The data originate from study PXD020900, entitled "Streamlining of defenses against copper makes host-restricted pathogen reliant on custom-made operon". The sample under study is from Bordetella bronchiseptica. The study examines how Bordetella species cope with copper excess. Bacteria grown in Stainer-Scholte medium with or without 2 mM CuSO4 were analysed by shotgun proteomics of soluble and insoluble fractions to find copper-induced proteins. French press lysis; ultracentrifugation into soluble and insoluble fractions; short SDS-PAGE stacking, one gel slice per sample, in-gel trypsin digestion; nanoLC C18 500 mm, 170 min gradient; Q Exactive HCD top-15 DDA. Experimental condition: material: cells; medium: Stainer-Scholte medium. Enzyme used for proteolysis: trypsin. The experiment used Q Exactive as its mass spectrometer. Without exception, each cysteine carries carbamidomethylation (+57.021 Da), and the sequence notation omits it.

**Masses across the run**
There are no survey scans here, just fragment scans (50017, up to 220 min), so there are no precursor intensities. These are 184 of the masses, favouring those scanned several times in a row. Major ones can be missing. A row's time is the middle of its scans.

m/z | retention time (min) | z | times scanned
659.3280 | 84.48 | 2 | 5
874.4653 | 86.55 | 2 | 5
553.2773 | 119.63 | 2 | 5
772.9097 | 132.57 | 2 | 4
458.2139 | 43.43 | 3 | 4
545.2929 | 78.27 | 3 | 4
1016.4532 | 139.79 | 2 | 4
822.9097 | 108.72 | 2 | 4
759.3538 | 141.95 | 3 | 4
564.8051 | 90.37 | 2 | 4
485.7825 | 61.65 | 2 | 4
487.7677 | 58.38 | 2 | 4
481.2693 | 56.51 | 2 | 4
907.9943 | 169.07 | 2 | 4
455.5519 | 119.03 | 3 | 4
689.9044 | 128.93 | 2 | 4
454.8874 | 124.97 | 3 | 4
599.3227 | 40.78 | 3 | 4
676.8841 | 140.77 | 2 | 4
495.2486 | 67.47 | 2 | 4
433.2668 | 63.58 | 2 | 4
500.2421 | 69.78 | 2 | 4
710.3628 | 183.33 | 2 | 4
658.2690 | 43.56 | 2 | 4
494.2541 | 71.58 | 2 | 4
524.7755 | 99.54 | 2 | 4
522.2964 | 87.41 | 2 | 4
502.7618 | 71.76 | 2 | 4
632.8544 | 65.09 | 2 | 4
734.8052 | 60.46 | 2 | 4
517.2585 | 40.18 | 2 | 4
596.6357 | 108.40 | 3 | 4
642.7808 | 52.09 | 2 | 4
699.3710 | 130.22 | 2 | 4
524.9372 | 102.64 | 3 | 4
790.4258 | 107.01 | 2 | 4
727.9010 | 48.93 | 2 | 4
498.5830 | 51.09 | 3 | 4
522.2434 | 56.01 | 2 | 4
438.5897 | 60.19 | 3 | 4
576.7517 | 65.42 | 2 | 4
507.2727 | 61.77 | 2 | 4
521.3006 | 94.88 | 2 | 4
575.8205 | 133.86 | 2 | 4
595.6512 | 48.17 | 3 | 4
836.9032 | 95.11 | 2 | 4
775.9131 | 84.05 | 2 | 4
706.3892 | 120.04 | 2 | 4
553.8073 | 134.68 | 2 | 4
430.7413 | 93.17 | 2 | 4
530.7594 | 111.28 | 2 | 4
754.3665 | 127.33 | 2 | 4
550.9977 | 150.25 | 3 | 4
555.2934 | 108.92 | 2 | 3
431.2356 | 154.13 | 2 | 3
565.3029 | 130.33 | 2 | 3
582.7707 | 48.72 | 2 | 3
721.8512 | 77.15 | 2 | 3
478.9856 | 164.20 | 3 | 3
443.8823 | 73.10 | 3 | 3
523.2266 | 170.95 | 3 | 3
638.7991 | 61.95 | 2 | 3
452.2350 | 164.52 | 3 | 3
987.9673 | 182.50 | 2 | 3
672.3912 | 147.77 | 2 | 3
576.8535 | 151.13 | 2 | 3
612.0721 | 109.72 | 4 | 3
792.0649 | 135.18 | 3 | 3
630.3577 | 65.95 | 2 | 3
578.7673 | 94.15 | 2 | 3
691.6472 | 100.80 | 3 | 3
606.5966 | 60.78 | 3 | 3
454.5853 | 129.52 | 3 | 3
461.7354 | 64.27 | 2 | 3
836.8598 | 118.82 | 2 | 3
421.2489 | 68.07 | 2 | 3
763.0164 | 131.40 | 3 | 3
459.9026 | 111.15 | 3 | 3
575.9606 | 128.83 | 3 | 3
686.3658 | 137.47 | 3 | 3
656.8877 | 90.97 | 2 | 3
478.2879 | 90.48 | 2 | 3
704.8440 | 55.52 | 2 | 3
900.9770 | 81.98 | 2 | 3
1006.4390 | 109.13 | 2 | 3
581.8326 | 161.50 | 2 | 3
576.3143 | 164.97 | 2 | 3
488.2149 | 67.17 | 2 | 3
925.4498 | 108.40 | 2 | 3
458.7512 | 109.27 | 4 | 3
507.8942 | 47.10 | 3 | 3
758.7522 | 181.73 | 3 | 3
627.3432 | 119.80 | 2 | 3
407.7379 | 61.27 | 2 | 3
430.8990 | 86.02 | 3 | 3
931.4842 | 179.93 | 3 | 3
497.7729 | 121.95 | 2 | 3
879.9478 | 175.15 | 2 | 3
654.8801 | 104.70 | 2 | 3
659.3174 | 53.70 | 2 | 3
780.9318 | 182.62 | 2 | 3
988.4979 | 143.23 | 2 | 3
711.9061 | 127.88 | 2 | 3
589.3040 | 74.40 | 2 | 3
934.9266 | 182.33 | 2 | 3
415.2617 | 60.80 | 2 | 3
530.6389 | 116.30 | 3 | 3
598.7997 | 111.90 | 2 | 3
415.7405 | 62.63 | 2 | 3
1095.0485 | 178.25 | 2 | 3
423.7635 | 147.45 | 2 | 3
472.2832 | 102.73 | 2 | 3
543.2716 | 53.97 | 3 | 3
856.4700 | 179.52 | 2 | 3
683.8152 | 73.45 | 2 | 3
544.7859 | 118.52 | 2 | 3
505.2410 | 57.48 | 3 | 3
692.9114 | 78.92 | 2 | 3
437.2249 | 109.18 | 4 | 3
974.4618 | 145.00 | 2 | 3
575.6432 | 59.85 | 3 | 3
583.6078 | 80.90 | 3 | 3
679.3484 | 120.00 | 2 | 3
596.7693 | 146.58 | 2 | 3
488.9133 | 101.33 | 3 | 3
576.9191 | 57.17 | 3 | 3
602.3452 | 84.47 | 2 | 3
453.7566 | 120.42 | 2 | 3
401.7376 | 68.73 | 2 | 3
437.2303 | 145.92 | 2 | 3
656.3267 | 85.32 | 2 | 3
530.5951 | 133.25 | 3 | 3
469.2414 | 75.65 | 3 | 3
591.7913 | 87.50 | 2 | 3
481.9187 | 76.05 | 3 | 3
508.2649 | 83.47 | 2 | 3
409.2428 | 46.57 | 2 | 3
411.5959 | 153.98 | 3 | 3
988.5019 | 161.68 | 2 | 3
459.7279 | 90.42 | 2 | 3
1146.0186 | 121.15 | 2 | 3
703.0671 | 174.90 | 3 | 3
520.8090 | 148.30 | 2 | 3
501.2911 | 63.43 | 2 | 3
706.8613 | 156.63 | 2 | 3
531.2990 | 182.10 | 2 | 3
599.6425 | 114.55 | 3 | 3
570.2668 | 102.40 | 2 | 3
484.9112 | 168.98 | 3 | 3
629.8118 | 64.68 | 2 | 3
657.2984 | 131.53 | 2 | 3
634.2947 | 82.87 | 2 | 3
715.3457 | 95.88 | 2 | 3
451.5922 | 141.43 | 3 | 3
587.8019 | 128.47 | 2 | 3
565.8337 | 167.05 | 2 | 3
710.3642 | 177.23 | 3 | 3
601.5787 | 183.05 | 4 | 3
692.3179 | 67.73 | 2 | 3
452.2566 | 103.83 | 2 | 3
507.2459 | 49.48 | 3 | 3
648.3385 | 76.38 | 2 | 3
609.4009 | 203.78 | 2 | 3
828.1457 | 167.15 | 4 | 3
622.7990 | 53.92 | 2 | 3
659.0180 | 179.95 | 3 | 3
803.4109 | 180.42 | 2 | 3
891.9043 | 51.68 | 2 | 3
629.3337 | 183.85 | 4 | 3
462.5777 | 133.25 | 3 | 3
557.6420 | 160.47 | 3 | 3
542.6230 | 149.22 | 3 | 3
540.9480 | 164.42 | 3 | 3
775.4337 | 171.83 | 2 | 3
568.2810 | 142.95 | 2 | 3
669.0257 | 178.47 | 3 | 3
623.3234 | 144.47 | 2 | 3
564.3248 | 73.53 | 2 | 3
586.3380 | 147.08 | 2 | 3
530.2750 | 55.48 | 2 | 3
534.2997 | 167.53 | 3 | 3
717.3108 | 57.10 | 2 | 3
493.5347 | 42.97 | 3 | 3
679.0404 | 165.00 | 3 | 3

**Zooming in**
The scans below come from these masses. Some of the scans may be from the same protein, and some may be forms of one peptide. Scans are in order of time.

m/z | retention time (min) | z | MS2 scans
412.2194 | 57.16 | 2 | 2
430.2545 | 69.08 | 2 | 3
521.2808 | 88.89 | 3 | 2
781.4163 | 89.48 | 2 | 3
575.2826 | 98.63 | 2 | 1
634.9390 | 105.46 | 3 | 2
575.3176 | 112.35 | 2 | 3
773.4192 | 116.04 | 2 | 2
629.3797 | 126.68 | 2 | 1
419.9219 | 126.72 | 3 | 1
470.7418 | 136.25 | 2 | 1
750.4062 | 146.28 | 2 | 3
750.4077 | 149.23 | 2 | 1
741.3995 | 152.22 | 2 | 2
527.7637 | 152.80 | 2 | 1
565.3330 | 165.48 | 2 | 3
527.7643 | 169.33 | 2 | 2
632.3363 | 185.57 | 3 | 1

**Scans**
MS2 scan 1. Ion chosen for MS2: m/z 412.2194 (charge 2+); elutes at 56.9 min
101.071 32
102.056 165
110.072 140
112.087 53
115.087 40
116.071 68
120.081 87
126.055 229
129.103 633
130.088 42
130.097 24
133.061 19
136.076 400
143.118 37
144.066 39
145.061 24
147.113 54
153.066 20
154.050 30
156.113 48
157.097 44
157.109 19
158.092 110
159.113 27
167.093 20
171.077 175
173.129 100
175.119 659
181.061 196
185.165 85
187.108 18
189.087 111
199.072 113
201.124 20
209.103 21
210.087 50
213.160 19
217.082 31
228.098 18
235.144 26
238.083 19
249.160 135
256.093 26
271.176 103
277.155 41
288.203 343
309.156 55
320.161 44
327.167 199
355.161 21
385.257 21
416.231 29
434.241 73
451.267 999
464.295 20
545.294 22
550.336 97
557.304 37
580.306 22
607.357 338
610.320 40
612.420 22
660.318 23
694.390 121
Putative peptide: ESGVYLR
Chance of being right: 99%
Could also be: nothing close
Annotated peaks: {"102.056": "a_1", "112.087": "immonium R-NH3", "129.103": "GV-CO internal", "136.076": "immonium Y", "145.061": "SG internal", "157.097": "GV internal", "157.109": "y_1-H2O", "158.092": "y_1-NH3", "175.119": "y_1", "189.087": "a_2", "199.072": "b_2-H2O", "217.082": "b_2", "249.160": "YL-CO internal", "256.093": "b_3-H2O", "271.176": "y_2-NH3", "277.155": "YL internal", "288.203": "y_2", "320.161": "GVY internal", "355.161": "b_4-H2O", "434.241": "y_3-NH3", "451.267": "y_3", "550.336": "y_4", "607.357": "y_5", "694.390": "y_6"}

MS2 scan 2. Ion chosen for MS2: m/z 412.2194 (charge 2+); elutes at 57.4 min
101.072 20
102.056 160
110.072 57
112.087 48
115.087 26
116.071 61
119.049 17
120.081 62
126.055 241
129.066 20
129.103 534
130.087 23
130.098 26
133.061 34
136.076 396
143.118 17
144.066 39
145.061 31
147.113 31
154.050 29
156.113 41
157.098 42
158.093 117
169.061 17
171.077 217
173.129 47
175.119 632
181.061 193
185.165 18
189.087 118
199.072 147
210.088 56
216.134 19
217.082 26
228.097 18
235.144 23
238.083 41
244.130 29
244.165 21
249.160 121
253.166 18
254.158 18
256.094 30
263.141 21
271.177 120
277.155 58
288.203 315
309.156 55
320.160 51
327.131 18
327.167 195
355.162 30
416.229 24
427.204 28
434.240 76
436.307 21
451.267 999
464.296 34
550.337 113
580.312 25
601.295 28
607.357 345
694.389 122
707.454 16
The same precursor as scan 1. Recurring here: scan 1's b_2, y_1, y_2, y_3, y_4, y_5 and y_6.
Putative peptide: ESGVYLR
Chance of being right: 99%
Could also be: nothing close
Annotated peaks: {"102.056": "a_1", "112.087": "immonium R-NH3", "129.103": "GV-CO internal", "136.076": "immonium Y", "145.061": "SG internal", "157.098": "GV internal", "158.093": "y_1-NH3", "175.119": "y_1", "189.087": "a_2", "199.072": "b_2-H2O", "217.082": "b_2", "235.144": "VY-CO internal", "244.130": "SGV internal", "249.160": "YL-CO internal", "256.094": "b_3-H2O", "263.141": "VY internal", "271.177": "y_2-NH3", "277.155": "YL internal", "288.203": "y_2", "320.160": "GVY internal", "355.162": "b_4-H2O", "434.240": "y_3-NH3", "451.267": "y_3", "550.337": "y_4", "607.357": "y_5", "694.389": "y_6"}

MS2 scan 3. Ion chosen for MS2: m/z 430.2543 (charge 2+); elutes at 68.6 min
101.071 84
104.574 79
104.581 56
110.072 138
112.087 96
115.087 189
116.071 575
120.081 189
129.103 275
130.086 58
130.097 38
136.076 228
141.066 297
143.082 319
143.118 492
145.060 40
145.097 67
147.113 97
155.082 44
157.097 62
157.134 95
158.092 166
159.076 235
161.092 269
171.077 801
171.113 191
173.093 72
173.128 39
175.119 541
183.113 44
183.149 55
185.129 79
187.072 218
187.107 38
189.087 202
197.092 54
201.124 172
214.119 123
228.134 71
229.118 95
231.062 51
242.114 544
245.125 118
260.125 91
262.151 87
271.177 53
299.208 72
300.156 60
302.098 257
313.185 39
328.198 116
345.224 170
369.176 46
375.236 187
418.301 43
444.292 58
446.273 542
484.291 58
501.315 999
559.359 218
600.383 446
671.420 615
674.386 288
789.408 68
Putative peptide: STAVGVGIR
Chance of being right: 99%
Could also be: nothing close
Annotated peaks: {"112.087": "immonium R-NH3", "129.103": "VG-CO internal", "143.118": "AV-CO internal", "145.097": "TA-CO internal", "155.082": "TA-H2O internal", "157.097": "VG internal", "158.092": "y_1-NH3", "161.092": "a_2", "171.077": "b_2-H2O", "171.113": "AV internal", "173.093": "TA internal", "175.119": "y_1", "189.087": "b_2", "214.119": "GVG internal", "228.134": "AVG internal", "242.114": "b_3-H2O", "260.125": "b_3", "271.177": "y_2-NH3", "313.185": "VGVG internal", "328.198": "y_3-NH3", "345.224": "y_3", "444.292": "y_4", "484.291": "y_5-NH3", "501.315": "y_5", "600.383": "y_6", "671.420": "y_7"}

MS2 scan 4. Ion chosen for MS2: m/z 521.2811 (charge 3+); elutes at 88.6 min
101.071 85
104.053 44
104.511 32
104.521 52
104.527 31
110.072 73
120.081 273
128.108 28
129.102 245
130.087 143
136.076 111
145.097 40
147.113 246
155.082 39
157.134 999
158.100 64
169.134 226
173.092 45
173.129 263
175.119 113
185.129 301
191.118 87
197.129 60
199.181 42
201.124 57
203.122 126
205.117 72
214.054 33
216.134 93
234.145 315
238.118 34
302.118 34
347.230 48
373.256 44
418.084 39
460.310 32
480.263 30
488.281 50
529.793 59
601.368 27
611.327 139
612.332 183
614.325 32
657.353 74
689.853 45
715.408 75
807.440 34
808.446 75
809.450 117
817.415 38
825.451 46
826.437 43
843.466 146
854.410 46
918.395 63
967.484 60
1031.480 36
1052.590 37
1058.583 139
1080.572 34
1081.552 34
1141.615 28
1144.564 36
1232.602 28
Putative peptide: ALATM(+15.99)PSREELLSK
Chance of being right: 90%
Could also be: nothing close
Annotated peaks: {"104.053": "immonium M", "129.102": "y_1-H2O", "130.087": "y_1-NH3", "147.113": "y_1", "157.134": "a_2", "185.129": "b_2", "216.134": "y_2-H2O", "234.145": "y_2", "347.230": "y_3", "460.310": "y_4", "529.793": "y_9²⁺", "1058.583": "y_9", "1141.615": "y_10-CH4SO"}

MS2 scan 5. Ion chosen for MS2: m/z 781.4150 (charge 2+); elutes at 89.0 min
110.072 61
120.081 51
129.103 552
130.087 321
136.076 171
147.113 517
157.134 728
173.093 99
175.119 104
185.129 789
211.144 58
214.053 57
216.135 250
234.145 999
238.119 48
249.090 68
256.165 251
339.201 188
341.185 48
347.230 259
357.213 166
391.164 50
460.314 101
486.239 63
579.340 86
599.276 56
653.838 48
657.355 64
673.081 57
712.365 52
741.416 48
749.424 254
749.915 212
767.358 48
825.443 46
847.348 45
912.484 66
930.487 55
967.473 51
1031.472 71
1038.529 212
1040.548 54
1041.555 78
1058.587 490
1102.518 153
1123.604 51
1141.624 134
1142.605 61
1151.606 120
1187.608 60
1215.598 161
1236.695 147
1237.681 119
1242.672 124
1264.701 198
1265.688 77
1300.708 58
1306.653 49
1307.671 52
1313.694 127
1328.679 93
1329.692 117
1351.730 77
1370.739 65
The same neutral mass as scan 4, at another charge and at about the same time. Recurring here: scan 4's b_2, y_1, y_2, y_3, y_4 and y_9.
Putative peptide: ALATM(+15.99)PSREELLSK
Chance of being right: 99%
Could also be: nothing close
Annotated peaks: {"129.103": "y_1-H2O", "130.087": "y_1-NH3", "147.113": "y_1", "157.134": "a_2", "173.093": "AT internal", "185.129": "b_2", "216.135": "y_2-H2O", "234.145": "y_2", "249.090": "TM(+15.99) internal", "256.165": "b_3", "339.201": "b_4-H2O", "347.230": "y_3", "357.213": "b_4", "460.314": "y_4", "486.239": "b_5-H2O", "599.276": "PSREE internal", "653.838": "y_11²⁺", "712.365": "PSREEL internal", "1038.529": "b_10-CH4SO", "1041.555": "y_9-NH3", "1058.587": "y_9", "1102.518": "b_10", "1141.624": "y_10-CH4SO", "1151.606": "b_11-CH4SO", "1187.608": "y_10-H2O", "1215.598": "b_11", "1242.672": "y_11-CH4SO", "1306.653": "y_11", "1328.679": "b_12", "1329.692": "b_12 isotope", "1351.730": "b_13-CH4SO"}

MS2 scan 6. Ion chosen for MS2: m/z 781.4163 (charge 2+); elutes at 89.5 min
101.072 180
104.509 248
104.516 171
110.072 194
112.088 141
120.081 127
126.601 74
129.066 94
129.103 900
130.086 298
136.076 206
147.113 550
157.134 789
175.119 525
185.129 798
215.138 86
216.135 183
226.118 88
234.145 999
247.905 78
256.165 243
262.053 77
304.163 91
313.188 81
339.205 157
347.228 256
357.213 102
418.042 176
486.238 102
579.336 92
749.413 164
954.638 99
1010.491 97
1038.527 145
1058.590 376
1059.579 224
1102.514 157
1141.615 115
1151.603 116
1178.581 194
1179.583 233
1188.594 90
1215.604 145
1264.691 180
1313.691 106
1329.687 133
The same precursor as scan 5. Recurring here: that scan's b_3, b_4, b_10, b_11, y_1, y_2, y_3 and y_9.
Putative peptide: ALATM(+15.99)PSREELLSK
Chance of being right: 99%
Could also be: nothing close
Annotated peaks: {"112.088": "immonium R-NH3", "129.103": "y_1-H2O", "130.086": "y_1-NH3", "147.113": "y_1", "157.134": "a_2", "185.129": "b_2", "216.135": "y_2-H2O", "234.145": "y_2", "256.165": "b_3", "339.205": "b_4-H2O", "347.228": "y_3", "357.213": "b_4", "486.238": "b_5-H2O", "749.413": "parent-CH4SO²⁺", "1038.527": "b_10-CH4SO", "1058.590": "y_9", "1102.514": "b_10", "1141.615": "y_10-CH4SO", "1151.603": "b_11-CH4SO", "1188.594": "y_10-NH3", "1215.604": "b_11", "1264.691": "b_12-CH4SO"}

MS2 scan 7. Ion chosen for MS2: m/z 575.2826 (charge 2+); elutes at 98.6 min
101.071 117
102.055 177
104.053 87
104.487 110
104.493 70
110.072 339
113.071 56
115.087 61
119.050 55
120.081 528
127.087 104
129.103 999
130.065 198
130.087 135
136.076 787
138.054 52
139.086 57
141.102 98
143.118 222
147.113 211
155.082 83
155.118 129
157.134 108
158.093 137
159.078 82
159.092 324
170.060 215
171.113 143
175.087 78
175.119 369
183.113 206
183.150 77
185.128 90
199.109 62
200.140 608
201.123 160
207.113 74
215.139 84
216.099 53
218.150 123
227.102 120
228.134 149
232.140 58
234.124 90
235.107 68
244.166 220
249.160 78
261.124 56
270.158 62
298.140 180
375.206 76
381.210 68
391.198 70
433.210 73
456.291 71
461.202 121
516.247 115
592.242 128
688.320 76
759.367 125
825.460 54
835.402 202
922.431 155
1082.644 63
Putative peptide: NLYAYGSYAK
Chance of being right: 90%
Could also be: nothing close
Annotated peaks: {"129.103": "y_1-H2O", "130.087": "y_1-NH3", "136.076": "immonium Y", "147.113": "y_1", "200.140": "a_2", "201.123": "y_2-NH3", "218.150": "y_2", "228.134": "b_2", "381.210": "y_3", "391.198": "b_3", "759.367": "y_7", "922.431": "y_8"}

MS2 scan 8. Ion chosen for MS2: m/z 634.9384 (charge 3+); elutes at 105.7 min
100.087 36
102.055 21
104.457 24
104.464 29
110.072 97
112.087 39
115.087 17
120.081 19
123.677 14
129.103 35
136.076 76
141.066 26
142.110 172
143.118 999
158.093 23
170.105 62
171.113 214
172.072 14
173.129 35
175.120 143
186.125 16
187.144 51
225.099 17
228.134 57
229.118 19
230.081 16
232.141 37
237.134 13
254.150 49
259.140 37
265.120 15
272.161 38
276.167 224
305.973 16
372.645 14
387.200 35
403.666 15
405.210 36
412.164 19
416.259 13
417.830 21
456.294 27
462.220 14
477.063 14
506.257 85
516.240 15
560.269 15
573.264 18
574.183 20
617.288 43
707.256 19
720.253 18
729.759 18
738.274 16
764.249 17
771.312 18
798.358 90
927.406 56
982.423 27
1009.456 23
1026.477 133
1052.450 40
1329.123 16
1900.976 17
Putative peptide: unassigned

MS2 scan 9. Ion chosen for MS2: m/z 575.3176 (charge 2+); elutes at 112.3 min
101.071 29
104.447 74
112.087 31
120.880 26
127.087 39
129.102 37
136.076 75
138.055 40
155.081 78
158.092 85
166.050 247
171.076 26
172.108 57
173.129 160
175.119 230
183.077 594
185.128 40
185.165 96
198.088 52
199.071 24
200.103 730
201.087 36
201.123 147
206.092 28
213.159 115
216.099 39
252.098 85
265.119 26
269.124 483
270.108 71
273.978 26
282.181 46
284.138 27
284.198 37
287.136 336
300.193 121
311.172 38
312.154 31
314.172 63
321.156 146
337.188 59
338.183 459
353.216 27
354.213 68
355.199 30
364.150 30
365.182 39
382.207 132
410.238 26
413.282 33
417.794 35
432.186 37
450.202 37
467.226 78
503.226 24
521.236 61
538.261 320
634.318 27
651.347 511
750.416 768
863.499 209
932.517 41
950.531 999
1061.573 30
Putative peptide: AQSIVIAEYR
Chance of being right: 99%
Could also be: nothing close
Annotated peaks: {"101.071": "immonium Q", "112.087": "immonium R-NH3", "136.076": "immonium Y", "158.092": "y_1-NH3", "172.108": "a_2", "173.129": "SI-CO internal", "175.119": "y_1", "183.077": "b_2-NH3", "185.128": "IA internal", "185.165": "IV-CO internal", "198.088": "QS-H2O internal", "200.103": "b_2", "201.087": "AE internal", "201.123": "SI internal", "213.159": "IV internal", "216.099": "QS internal", "269.124": "b_3-H2O", "270.108": "b_3-NH3", "282.181": "SIV-H2O internal", "284.198": "VIA internal", "287.136": "b_3", "300.193": "SIV internal", "314.172": "IAE internal", "321.156": "y_2-NH3", "338.183": "y_2", "364.150": "AEY internal", "382.207": "b_4-H2O", "450.202": "y_3-NH3", "467.226": "y_3", "521.236": "y_4-NH3", "538.261": "y_4", "634.318": "y_5-NH3", "651.347": "y_5", "750.416": "y_6", "863.499": "y_7", "932.517": "y_8-H2O", "950.531": "y_8", "1061.573": "y_9-NH3"}

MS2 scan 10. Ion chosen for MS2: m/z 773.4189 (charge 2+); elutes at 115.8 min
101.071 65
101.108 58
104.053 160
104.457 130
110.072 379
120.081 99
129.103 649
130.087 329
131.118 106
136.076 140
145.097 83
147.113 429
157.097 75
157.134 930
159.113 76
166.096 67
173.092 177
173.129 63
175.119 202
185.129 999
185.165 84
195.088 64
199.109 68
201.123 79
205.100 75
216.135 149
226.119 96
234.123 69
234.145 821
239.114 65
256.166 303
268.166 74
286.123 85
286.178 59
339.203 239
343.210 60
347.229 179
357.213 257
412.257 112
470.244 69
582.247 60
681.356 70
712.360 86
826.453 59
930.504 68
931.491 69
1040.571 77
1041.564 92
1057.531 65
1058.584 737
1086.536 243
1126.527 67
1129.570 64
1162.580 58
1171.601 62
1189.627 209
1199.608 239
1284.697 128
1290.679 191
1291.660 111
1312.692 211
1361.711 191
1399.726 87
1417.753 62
Compared with scan 5, this peptide measures about 15.99 Da lighter. Shared peaks include that scan's b_2, b_3, b_4, y_1, y_2, y_3 and y_9. Shifted by that mass: that scan's b_10 to 1086.536, b_11 to 1199.608, b_12 to 1312.692, y_11 to 1290.679.
Putative peptide: ALATMPSREELLSK
Chance of being right: 99%
Could also be: nothing close
Annotated peaks: {"101.108": "immonium K", "104.053": "immonium M", "129.103": "y_1-H2O", "130.087": "y_1-NH3", "145.097": "AT-CO internal", "147.113": "y_1", "157.134": "a_2", "173.092": "AT internal", "173.129": "LS-CO internal", "185.129": "b_2", "201.123": "LS internal", "216.135": "y_2-H2O", "234.145": "y_2", "256.166": "b_3", "268.166": "LAT-H2O internal", "286.178": "LAT internal", "339.203": "b_4-H2O", "347.229": "y_3", "357.213": "b_4", "470.244": "b_5-H2O", "681.356": "y_12²⁺", "712.360": "PSREEL internal", "1040.571": "y_9-H2O", "1041.564": "y_9-NH3", "1058.584": "y_9", "1086.536": "b_10", "1189.627": "y_10", "1199.608": "b_11", "1284.697": "a_12", "1290.679": "y_11", "1312.692": "b_12", "1361.711": "y_12", "1399.726": "b_13"}

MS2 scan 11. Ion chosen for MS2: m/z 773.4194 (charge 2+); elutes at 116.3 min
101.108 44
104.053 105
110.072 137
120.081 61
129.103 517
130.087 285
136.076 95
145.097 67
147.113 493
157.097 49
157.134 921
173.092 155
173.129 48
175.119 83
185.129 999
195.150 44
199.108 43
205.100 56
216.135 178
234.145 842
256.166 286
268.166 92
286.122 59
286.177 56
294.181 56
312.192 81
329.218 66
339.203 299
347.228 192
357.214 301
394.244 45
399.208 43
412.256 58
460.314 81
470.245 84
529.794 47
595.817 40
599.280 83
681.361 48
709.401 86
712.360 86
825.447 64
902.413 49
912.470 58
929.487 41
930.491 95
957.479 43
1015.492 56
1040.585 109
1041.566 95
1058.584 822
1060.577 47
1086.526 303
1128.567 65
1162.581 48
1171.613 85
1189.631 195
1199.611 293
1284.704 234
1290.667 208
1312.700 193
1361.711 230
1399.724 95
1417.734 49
The same precursor as scan 10. Shared peaks include that scan's y_1, y_2, y_3, y_9, y_10, y_11, y_12 and y_12²⁺.
Putative peptide: ALATMPSREELLSK
Chance of being right: 99%
Could also be: nothing close
Annotated peaks: {"101.108": "immonium K", "104.053": "immonium M", "129.103": "y_1-H2O", "130.087": "y_1-NH3", "145.097": "AT-CO internal", "147.113": "y_1", "157.134": "a_2", "173.092": "AT internal", "185.129": "b_2", "216.135": "y_2-H2O", "234.145": "y_2", "256.166": "b_3", "268.166": "LAT-H2O internal", "286.177": "LAT internal", "329.218": "y_3-H2O", "339.203": "b_4-H2O", "347.228": "y_3", "357.214": "b_4", "460.314": "y_4", "470.245": "b_5-H2O", "529.794": "y_9²⁺", "599.280": "PSREE internal", "681.361": "y_12²⁺", "712.360": "PSREEL internal", "929.487": "a_9", "957.479": "b_9", "1041.566": "y_9-NH3", "1058.584": "y_9", "1086.526": "b_10", "1171.613": "y_10-H2O", "1189.631": "y_10", "1199.611": "b_11", "1284.704": "a_12", "1290.667": "y_11", "1312.700": "b_12", "1361.711": "y_12", "1399.724": "b_13"}

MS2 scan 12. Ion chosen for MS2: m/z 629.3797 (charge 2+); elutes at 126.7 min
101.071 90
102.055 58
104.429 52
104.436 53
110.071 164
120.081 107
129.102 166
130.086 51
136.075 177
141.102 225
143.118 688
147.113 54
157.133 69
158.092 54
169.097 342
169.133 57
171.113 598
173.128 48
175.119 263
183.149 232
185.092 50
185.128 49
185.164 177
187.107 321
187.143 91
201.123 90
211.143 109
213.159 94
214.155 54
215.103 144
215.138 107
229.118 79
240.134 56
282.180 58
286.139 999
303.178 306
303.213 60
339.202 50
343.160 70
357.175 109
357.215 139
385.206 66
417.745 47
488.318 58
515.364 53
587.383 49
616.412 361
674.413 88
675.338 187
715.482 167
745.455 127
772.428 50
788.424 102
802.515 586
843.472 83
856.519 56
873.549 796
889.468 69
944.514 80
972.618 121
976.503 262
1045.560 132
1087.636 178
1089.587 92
Putative peptide: GLDVASVTVLRK
Chance of being right: 99%
Could also be: nothing close
Annotated peaks: {"129.102": "y_1-H2O", "130.086": "y_1-NH3", "143.118": "a_2", "147.113": "y_1", "169.097": "SV-H2O internal", "171.113": "b_2", "173.128": "VT-CO internal", "185.164": "VL-CO internal", "187.107": "SV internal", "201.123": "VT internal", "213.159": "VL internal", "215.103": "DV internal", "229.118": "LD internal", "286.139": "b_3", "303.213": "y_2", "357.215": "a_4", "385.206": "b_4", "515.364": "y_4", "616.412": "y_5", "715.482": "y_6", "802.515": "y_7", "856.519": "y_8-NH3", "873.549": "y_8", "972.618": "y_9", "1087.636": "y_10"}

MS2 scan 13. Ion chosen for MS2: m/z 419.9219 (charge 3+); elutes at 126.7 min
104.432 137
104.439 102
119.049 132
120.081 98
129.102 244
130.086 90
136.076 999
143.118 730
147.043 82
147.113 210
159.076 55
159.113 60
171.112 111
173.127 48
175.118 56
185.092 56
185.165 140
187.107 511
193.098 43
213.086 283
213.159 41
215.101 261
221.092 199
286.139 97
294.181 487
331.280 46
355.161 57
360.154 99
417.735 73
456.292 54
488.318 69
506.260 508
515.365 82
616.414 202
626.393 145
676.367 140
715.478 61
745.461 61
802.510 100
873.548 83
The same neutral mass as scan 12, in a different charge state and at about the same time. Recurring here: scan 12's b_2, b_3, y_1, y_4, y_5, y_6, y_7 and y_8.
Putative peptide: GLDVASVTVLRK
Chance of being right: 99%
Could also be: nothing close
Annotated peaks: {"129.102": "y_1-H2O", "130.086": "y_1-NH3", "143.118": "a_2", "147.113": "y_1", "171.112": "b_2", "286.139": "b_3", "515.365": "y_4", "616.414": "y_5", "715.478": "y_6", "802.510": "y_7", "873.548": "y_8"}

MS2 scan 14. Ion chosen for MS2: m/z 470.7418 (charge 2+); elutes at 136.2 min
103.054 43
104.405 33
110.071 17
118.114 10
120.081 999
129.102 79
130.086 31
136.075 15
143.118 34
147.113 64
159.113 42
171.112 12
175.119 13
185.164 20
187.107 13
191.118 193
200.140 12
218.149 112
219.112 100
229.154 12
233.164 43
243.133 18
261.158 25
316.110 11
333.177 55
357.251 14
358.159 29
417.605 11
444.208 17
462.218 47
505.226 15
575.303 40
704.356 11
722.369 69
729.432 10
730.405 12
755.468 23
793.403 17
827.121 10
Putative peptide: FAFLEDAK
Chance of being right: 99%
Could also be: nothing close
Annotated peaks: {"120.081": "immonium F", "129.102": "y_1-H2O", "130.086": "y_1-NH3", "147.113": "y_1", "191.118": "a_2", "200.140": "y_2-H2O", "218.149": "y_2", "219.112": "b_2", "233.164": "FL-CO internal", "243.133": "LE internal", "261.158": "FL internal", "316.110": "EDA internal", "333.177": "y_3", "358.159": "LED internal", "444.208": "y_4-H2O", "462.218": "y_4", "505.226": "FLED internal", "575.303": "y_5", "704.356": "y_6-H2O", "722.369": "y_6", "793.403": "y_7"}

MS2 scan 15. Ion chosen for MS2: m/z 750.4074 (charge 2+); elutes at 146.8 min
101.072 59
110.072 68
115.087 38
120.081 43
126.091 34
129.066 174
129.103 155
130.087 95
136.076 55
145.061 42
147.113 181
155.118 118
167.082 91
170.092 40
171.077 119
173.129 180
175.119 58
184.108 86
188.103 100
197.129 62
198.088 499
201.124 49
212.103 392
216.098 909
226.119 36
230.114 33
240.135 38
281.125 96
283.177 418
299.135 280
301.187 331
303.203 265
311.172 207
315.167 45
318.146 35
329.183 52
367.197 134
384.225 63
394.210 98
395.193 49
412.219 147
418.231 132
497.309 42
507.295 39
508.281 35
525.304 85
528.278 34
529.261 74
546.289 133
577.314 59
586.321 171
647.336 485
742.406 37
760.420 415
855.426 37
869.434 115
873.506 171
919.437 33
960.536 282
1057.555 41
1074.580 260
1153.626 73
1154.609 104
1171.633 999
Putative peptide: AGSLPNSLLTQDGVK
Chance of being right: 99%
Could also be: nothing close
Annotated peaks: {"101.072": "a_2", "129.066": "b_2", "129.103": "y_1-H2O", "130.087": "y_1-NH3", "145.061": "GS internal", "147.113": "y_1", "173.129": "SL-CO internal", "184.108": "PN-CO internal", "188.103": "a_3", "198.088": "b_3-H2O", "201.124": "SL internal", "212.103": "PN internal", "216.098": "b_3", "230.114": "TQ internal", "281.125": "PNS-H2O internal", "299.135": "PNS internal", "301.187": "a_4", "303.203": "y_3", "311.172": "b_4-H2O", "315.167": "NSL internal", "329.183": "b_4", "412.219": "SLPN internal", "418.231": "y_4", "525.304": "PNSLL internal", "528.278": "y_5-H2O", "529.261": "y_5-NH3", "546.289": "y_5", "577.314": "y_11-H2O²⁺", "586.321": "y_11²⁺", "647.336": "y_6", "742.406": "y_7-H2O", "760.420": "y_7", "873.506": "y_8", "960.536": "y_9", "1057.555": "y_10-NH3", "1074.580": "y_10", "1153.626": "y_11-H2O", "1154.609": "y_11-NH3", "1171.633": "y_11"}

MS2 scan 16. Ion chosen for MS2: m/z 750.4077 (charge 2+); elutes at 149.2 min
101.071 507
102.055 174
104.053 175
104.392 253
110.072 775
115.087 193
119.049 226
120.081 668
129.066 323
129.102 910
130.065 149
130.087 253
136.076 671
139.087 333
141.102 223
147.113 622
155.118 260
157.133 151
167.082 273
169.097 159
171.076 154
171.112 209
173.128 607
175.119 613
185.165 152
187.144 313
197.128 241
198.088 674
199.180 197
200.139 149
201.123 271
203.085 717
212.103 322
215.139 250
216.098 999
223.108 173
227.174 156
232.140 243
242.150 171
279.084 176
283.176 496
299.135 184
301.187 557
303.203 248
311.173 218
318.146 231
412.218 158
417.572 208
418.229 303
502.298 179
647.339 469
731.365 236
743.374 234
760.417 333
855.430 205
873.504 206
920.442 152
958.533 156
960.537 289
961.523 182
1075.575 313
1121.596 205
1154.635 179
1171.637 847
Same precursor as scan 15, but 2 min later. The peaks in common include scan 15's y_1, y_3, y_4, y_6, y_7, y_8, y_9 and y_11.
Putative peptide: AGSLPNSLLTQDGVK
Chance of being right: 99%
Could also be: nothing close
Annotated peaks: {"101.071": "a_2", "129.066": "b_2", "129.102": "y_1-H2O", "130.087": "y_1-NH3", "147.113": "y_1", "198.088": "b_3-H2O", "216.098": "b_3", "299.135": "PNS internal", "303.203": "y_3", "311.173": "b_4-H2O", "412.218": "SLPN internal", "418.229": "y_4", "647.339": "y_6", "760.417": "y_7", "873.504": "y_8", "960.537": "y_9", "1171.637": "y_11"}

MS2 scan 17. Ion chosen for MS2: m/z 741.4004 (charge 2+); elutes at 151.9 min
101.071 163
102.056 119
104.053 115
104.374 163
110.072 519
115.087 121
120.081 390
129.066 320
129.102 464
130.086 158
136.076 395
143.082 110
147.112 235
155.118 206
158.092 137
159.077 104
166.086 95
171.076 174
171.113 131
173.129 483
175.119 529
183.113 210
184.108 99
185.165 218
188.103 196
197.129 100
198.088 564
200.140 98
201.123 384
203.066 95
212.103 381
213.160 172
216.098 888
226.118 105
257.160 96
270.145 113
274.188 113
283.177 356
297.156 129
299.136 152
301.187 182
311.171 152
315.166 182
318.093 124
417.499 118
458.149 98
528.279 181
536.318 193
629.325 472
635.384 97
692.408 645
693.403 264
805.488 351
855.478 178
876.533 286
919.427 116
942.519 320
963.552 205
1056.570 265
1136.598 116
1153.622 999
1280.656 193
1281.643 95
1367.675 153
Relative to scan 15, this peptide measures about 18.01 Da lighter. The peaks in common include that scan's b_2, b_3 and y_1. Shifted by that mass: scan 15's y_5 to 528.279, y_6 to 629.325, y_9 to 942.519, y_10 to 1056.570, y_11 to 1153.622.
Putative peptide: AGSLPNSLLTQD(-18.01)GVK
Chance of being right: 80%
Could also be: nothing close
Annotated peaks: {"101.071": "a_2", "129.066": "b_2", "129.102": "y_1-H2O", "130.086": "y_1-NH3", "147.112": "y_1", "188.103": "a_3", "198.088": "b_3-H2O", "216.098": "b_3", "297.156": "NSL-H2O internal", "299.136": "PNS internal", "311.171": "b_4-H2O", "315.166": "NSL internal", "528.279": "y_5", "629.325": "y_6", "942.519": "y_9", "1056.570": "y_10", "1136.598": "y_11-NH3", "1153.622": "y_11"}

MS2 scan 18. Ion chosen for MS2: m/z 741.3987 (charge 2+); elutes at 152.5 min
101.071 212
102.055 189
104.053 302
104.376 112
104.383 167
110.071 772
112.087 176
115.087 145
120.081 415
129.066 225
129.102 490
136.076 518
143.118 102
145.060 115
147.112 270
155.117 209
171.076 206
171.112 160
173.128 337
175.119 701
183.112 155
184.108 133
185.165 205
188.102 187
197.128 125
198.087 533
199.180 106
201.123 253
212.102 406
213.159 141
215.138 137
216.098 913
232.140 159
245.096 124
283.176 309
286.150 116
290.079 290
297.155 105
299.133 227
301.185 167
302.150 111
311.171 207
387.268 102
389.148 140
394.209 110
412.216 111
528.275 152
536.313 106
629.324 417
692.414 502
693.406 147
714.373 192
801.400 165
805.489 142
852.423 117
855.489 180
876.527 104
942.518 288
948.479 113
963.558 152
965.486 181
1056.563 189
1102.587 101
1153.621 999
Against scan 15, the neutral mass is about 18.02 Da lighter. Shared peaks include scan 15's b_2, b_3 and y_1. Shifted by that mass: that scan's y_5 to 528.275, y_6 to 629.324, y_8 to 855.489, y_9 to 942.518, y_10 to 1056.563.
Putative peptide: AGSLPNSLLTQD(-18.01)GVK
Chance of being right: 80%
Could also be: nothing close
Annotated peaks: {"101.071": "a_2", "129.066": "b_2", "129.102": "y_1-H2O", "147.112": "y_1", "188.102": "a_3", "198.087": "b_3-H2O", "216.098": "b_3", "299.133": "PNS internal", "311.171": "b_4-H2O", "412.216": "SLPN internal", "528.275": "y_5", "629.324": "y_6", "855.489": "y_8", "942.518": "y_9", "1056.563": "y_10", "1153.621": "y_11"}

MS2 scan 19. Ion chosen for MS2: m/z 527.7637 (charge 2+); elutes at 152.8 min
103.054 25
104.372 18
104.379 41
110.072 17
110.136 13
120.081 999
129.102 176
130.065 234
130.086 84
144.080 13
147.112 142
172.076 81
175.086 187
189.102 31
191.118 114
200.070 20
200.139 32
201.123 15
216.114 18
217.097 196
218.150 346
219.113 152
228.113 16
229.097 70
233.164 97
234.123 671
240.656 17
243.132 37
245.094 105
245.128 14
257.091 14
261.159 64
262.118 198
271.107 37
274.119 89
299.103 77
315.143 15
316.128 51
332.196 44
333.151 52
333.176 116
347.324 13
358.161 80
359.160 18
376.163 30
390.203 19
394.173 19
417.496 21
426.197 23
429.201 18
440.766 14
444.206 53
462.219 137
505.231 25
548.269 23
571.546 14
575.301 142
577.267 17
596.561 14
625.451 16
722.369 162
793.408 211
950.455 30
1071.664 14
Against scan 14, this peptide measures about 114.04 Da heavier. The peaks in common include scan 14's y_1, y_2, y_3, y_4, y_5, y_6 and y_7. Shifted by that mass: that scan's b_2 to 333.151 (b_3 here).
Putative peptide: NFAFLEDAK
Chance of being right: 99%
Could also be: nothing close
Annotated peaks: {"120.081": "immonium F", "129.102": "y_1-H2O", "130.086": "y_1-NH3", "147.112": "y_1", "191.118": "FA-CO internal", "200.139": "y_2-H2O", "201.123": "y_2-NH3", "218.150": "y_2", "219.113": "FA internal", "233.164": "FL-CO internal", "234.123": "a_2", "243.132": "LE internal", "245.094": "b_2-NH3", "261.159": "FL internal", "262.118": "b_2", "315.143": "b_3-H2O", "316.128": "b_3-NH3", "332.196": "AFL internal", "333.151": "b_3", "333.176": "y_3", "358.161": "LED internal", "390.203": "FLE internal", "444.206": "y_4-H2O", "462.219": "y_4", "505.231": "FLED internal", "575.301": "y_5", "722.369": "y_6", "793.408": "y_7"}

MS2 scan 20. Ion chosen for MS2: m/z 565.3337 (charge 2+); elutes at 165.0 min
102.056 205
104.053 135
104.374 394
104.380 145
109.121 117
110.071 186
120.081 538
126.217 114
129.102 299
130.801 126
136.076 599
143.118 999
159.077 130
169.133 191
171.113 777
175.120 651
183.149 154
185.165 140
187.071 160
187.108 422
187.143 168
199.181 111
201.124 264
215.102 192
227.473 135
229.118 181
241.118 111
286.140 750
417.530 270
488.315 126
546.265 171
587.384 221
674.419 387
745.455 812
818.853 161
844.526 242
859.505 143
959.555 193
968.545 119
Relative to scan 13, this peptide measures about 128.09 Da lighter. The peaks in common include that scan's b_2 and b_3. Moved by the same mass: that scan's y_5 to 488.315 (y_4 here), y_6 to 587.384 (y_5 here), y_7 to 674.419 (y_6 here), y_8 to 745.455 (y_7 here).
Putative peptide: GLDVASVTVLR
Chance of being right: 99%
Could also be: nothing close
Annotated peaks: {"143.118": "a_2", "159.077": "AS internal", "171.113": "b_2", "175.120": "y_1", "187.108": "SV internal", "201.124": "VT internal", "215.102": "DV internal", "229.118": "LD internal", "286.140": "b_3", "488.315": "y_4", "587.384": "y_5", "674.419": "y_6", "745.455": "y_7", "844.526": "y_8", "959.555": "y_9"}

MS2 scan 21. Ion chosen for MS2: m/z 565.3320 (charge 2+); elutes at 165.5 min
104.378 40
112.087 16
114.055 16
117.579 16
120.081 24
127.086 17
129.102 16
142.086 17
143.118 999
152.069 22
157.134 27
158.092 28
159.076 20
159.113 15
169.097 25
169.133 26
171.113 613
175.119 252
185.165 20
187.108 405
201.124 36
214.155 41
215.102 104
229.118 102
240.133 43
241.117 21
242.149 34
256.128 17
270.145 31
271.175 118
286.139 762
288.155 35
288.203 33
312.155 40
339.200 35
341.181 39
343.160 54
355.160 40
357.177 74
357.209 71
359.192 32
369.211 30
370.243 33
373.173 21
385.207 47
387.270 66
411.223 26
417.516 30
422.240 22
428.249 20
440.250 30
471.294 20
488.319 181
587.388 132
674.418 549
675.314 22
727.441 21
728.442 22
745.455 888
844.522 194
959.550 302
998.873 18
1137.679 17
Same precursor as scan 20. The peaks in common include scan 20's b_3, y_1, y_4, y_5, y_6, y_7, y_8 and y_9.
Putative peptide: GLDVASVTVLR
Chance of being right: 99%
Could also be: nothing close
Annotated peaks: {"112.087": "immonium R-NH3", "143.118": "a_2", "158.092": "y_1-NH3", "159.076": "AS internal", "159.113": "SV-CO internal", "169.097": "SV-H2O internal", "171.113": "b_2", "175.119": "y_1", "187.108": "SV internal", "201.124": "VT internal", "215.102": "DV internal", "229.118": "LD internal", "270.145": "SVT-H2O internal", "271.175": "y_2-NH3", "286.139": "b_3", "288.155": "SVT internal", "288.203": "y_2", "359.192": "ASVT internal", "370.243": "y_3-NH3", "373.173": "DVAS internal", "385.207": "b_4", "387.270": "y_3", "471.294": "y_4-NH3", "488.319": "y_4", "587.388": "y_5", "674.418": "y_6", "727.441": "y_7-H2O", "745.455": "y_7", "844.522": "y_8", "959.550": "y_9"}

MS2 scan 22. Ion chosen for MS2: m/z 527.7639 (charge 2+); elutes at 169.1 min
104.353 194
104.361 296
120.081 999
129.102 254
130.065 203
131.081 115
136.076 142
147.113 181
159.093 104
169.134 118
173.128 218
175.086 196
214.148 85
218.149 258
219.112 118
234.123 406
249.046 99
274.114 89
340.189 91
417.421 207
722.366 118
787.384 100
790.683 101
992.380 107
The same precursor as scan 19, but 16 min later. Recurring here: scan 19's y_1, y_2 and y_6.
Putative peptide: NFAFLEDAK
Chance of being right: 90%
Could also be: nothing close
Annotated peaks: {"120.081": "immonium F", "129.102": "y_1-H2O", "147.113": "y_1", "218.149": "y_2", "219.112": "FA internal", "234.123": "a_2", "722.366": "y_6"}

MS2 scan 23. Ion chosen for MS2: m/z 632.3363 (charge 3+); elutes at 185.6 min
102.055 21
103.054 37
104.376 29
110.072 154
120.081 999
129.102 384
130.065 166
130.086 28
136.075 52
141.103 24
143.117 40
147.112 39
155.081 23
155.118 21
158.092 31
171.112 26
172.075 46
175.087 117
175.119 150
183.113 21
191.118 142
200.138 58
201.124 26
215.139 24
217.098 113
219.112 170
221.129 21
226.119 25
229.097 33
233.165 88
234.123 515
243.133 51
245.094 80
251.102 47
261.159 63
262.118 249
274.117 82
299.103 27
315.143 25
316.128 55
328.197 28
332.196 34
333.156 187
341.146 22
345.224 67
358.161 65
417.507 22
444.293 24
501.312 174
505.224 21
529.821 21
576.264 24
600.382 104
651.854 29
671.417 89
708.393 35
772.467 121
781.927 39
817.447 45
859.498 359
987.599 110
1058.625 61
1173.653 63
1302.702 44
Against scan 19, this peptide measures about 840.47 Da heavier. Shared peaks include that scan's b_2 and b_3. Moved by the same mass: that scan's y_1 to 987.599 (y_10 here), y_2 to 1058.625 (y_11 here), y_3 to 1173.653 (y_12 here), y_4 to 1302.702 (y_13 here).
Putative peptide: NFAFLEDAKSTAVGVGIR
Chance of being right: 99%
Could also be: nothing close
Annotated peaks: {"102.055": "immonium E", "120.081": "immonium F", "143.117": "AV-CO internal", "158.092": "y_1-NH3", "171.112": "AV internal", "175.119": "y_1", "191.118": "FA-CO internal", "200.138": "AK internal", "215.139": "LE-CO internal", "219.112": "FA internal", "233.165": "FL-CO internal", "234.123": "a_2", "243.133": "LE internal", "245.094": "b_2-NH3", "261.159": "FL internal", "262.118": "b_2", "315.143": "b_3-H2O", "316.128": "b_3-NH3", "328.197": "y_3-NH3", "332.196": "AFL internal", "333.156": "b_3", "345.224": "y_3", "358.161": "LED internal", "444.293": "y_4", "501.312": "y_5", "529.821": "y_11²⁺", "600.382": "y_6", "651.854": "y_13²⁺", "671.417": "y_7", "708.393": "y_14²⁺", "772.467": "y_8", "781.927": "y_15²⁺", "817.447": "y_16²⁺", "859.498": "y_9", "987.599": "y_10", "1058.625": "y_11", "1173.653": "y_12", "1302.702": "y_13"}

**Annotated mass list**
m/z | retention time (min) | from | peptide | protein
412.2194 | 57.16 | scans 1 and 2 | ESGVYLR | rplJ
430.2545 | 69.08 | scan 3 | STAVGVGIR | Outer membrane porin protein (A0A0H3LZ68)
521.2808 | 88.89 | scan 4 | ALATM(+15.99)PSREELLSK | rplJ
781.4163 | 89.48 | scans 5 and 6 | ALATM(+15.99)PSREELLSK | rplJ
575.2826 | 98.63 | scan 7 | NLYAYGSYAK | Outer membrane porin protein (A0A0H3LZ68)
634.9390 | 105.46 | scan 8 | no label | -
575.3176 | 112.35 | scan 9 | AQSIVIAEYR | rplJ
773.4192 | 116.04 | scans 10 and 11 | ALATMPSREELLSK | rplJ
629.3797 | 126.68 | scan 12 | GLDVASVTVLRK | rplJ
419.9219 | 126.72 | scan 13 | GLDVASVTVLRK | rplJ
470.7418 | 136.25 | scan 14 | FAFLEDAK | Outer membrane porin protein (A0A0H3LZ68)
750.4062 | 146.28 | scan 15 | AGSLPNSLLTQDGVK | rplJ
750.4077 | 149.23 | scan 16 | AGSLPNSLLTQDGVK | rplJ
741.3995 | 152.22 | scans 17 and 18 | AGSLPNSLLTQD(-18.01)GVK (uncertain) | rplJ, if the peptide is right
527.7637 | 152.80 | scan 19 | NFAFLEDAK | Outer membrane porin protein (A0A0H3LZ68)
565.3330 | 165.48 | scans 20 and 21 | GLDVASVTVLR | rplJ
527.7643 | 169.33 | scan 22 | NFAFLEDAK | Outer membrane porin protein (A0A0H3LZ68)
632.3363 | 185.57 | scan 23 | NFAFLEDAKSTAVGVGIR | Outer membrane porin protein (A0A0H3LZ68)

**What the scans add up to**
- Scans 1, 2, 4, 5, 6, 9, 10, 11, 12, 13, 15, 16, 20 and 21: 6 peptides of Large ribosomal subunit protein uL10 (rplJ, Q7WRE1). These scans cover residues 22-43, 47-53 and 109-137 of its 174 residues. Scans 17 and 18 may belong here too.
- Scans 3, 7, 14, 19, 22 and 23: 5 peptides of Outer membrane porin protein (BB3842, A0A0H3LZ68). These scans cover residues 358-385 of its 388 residues.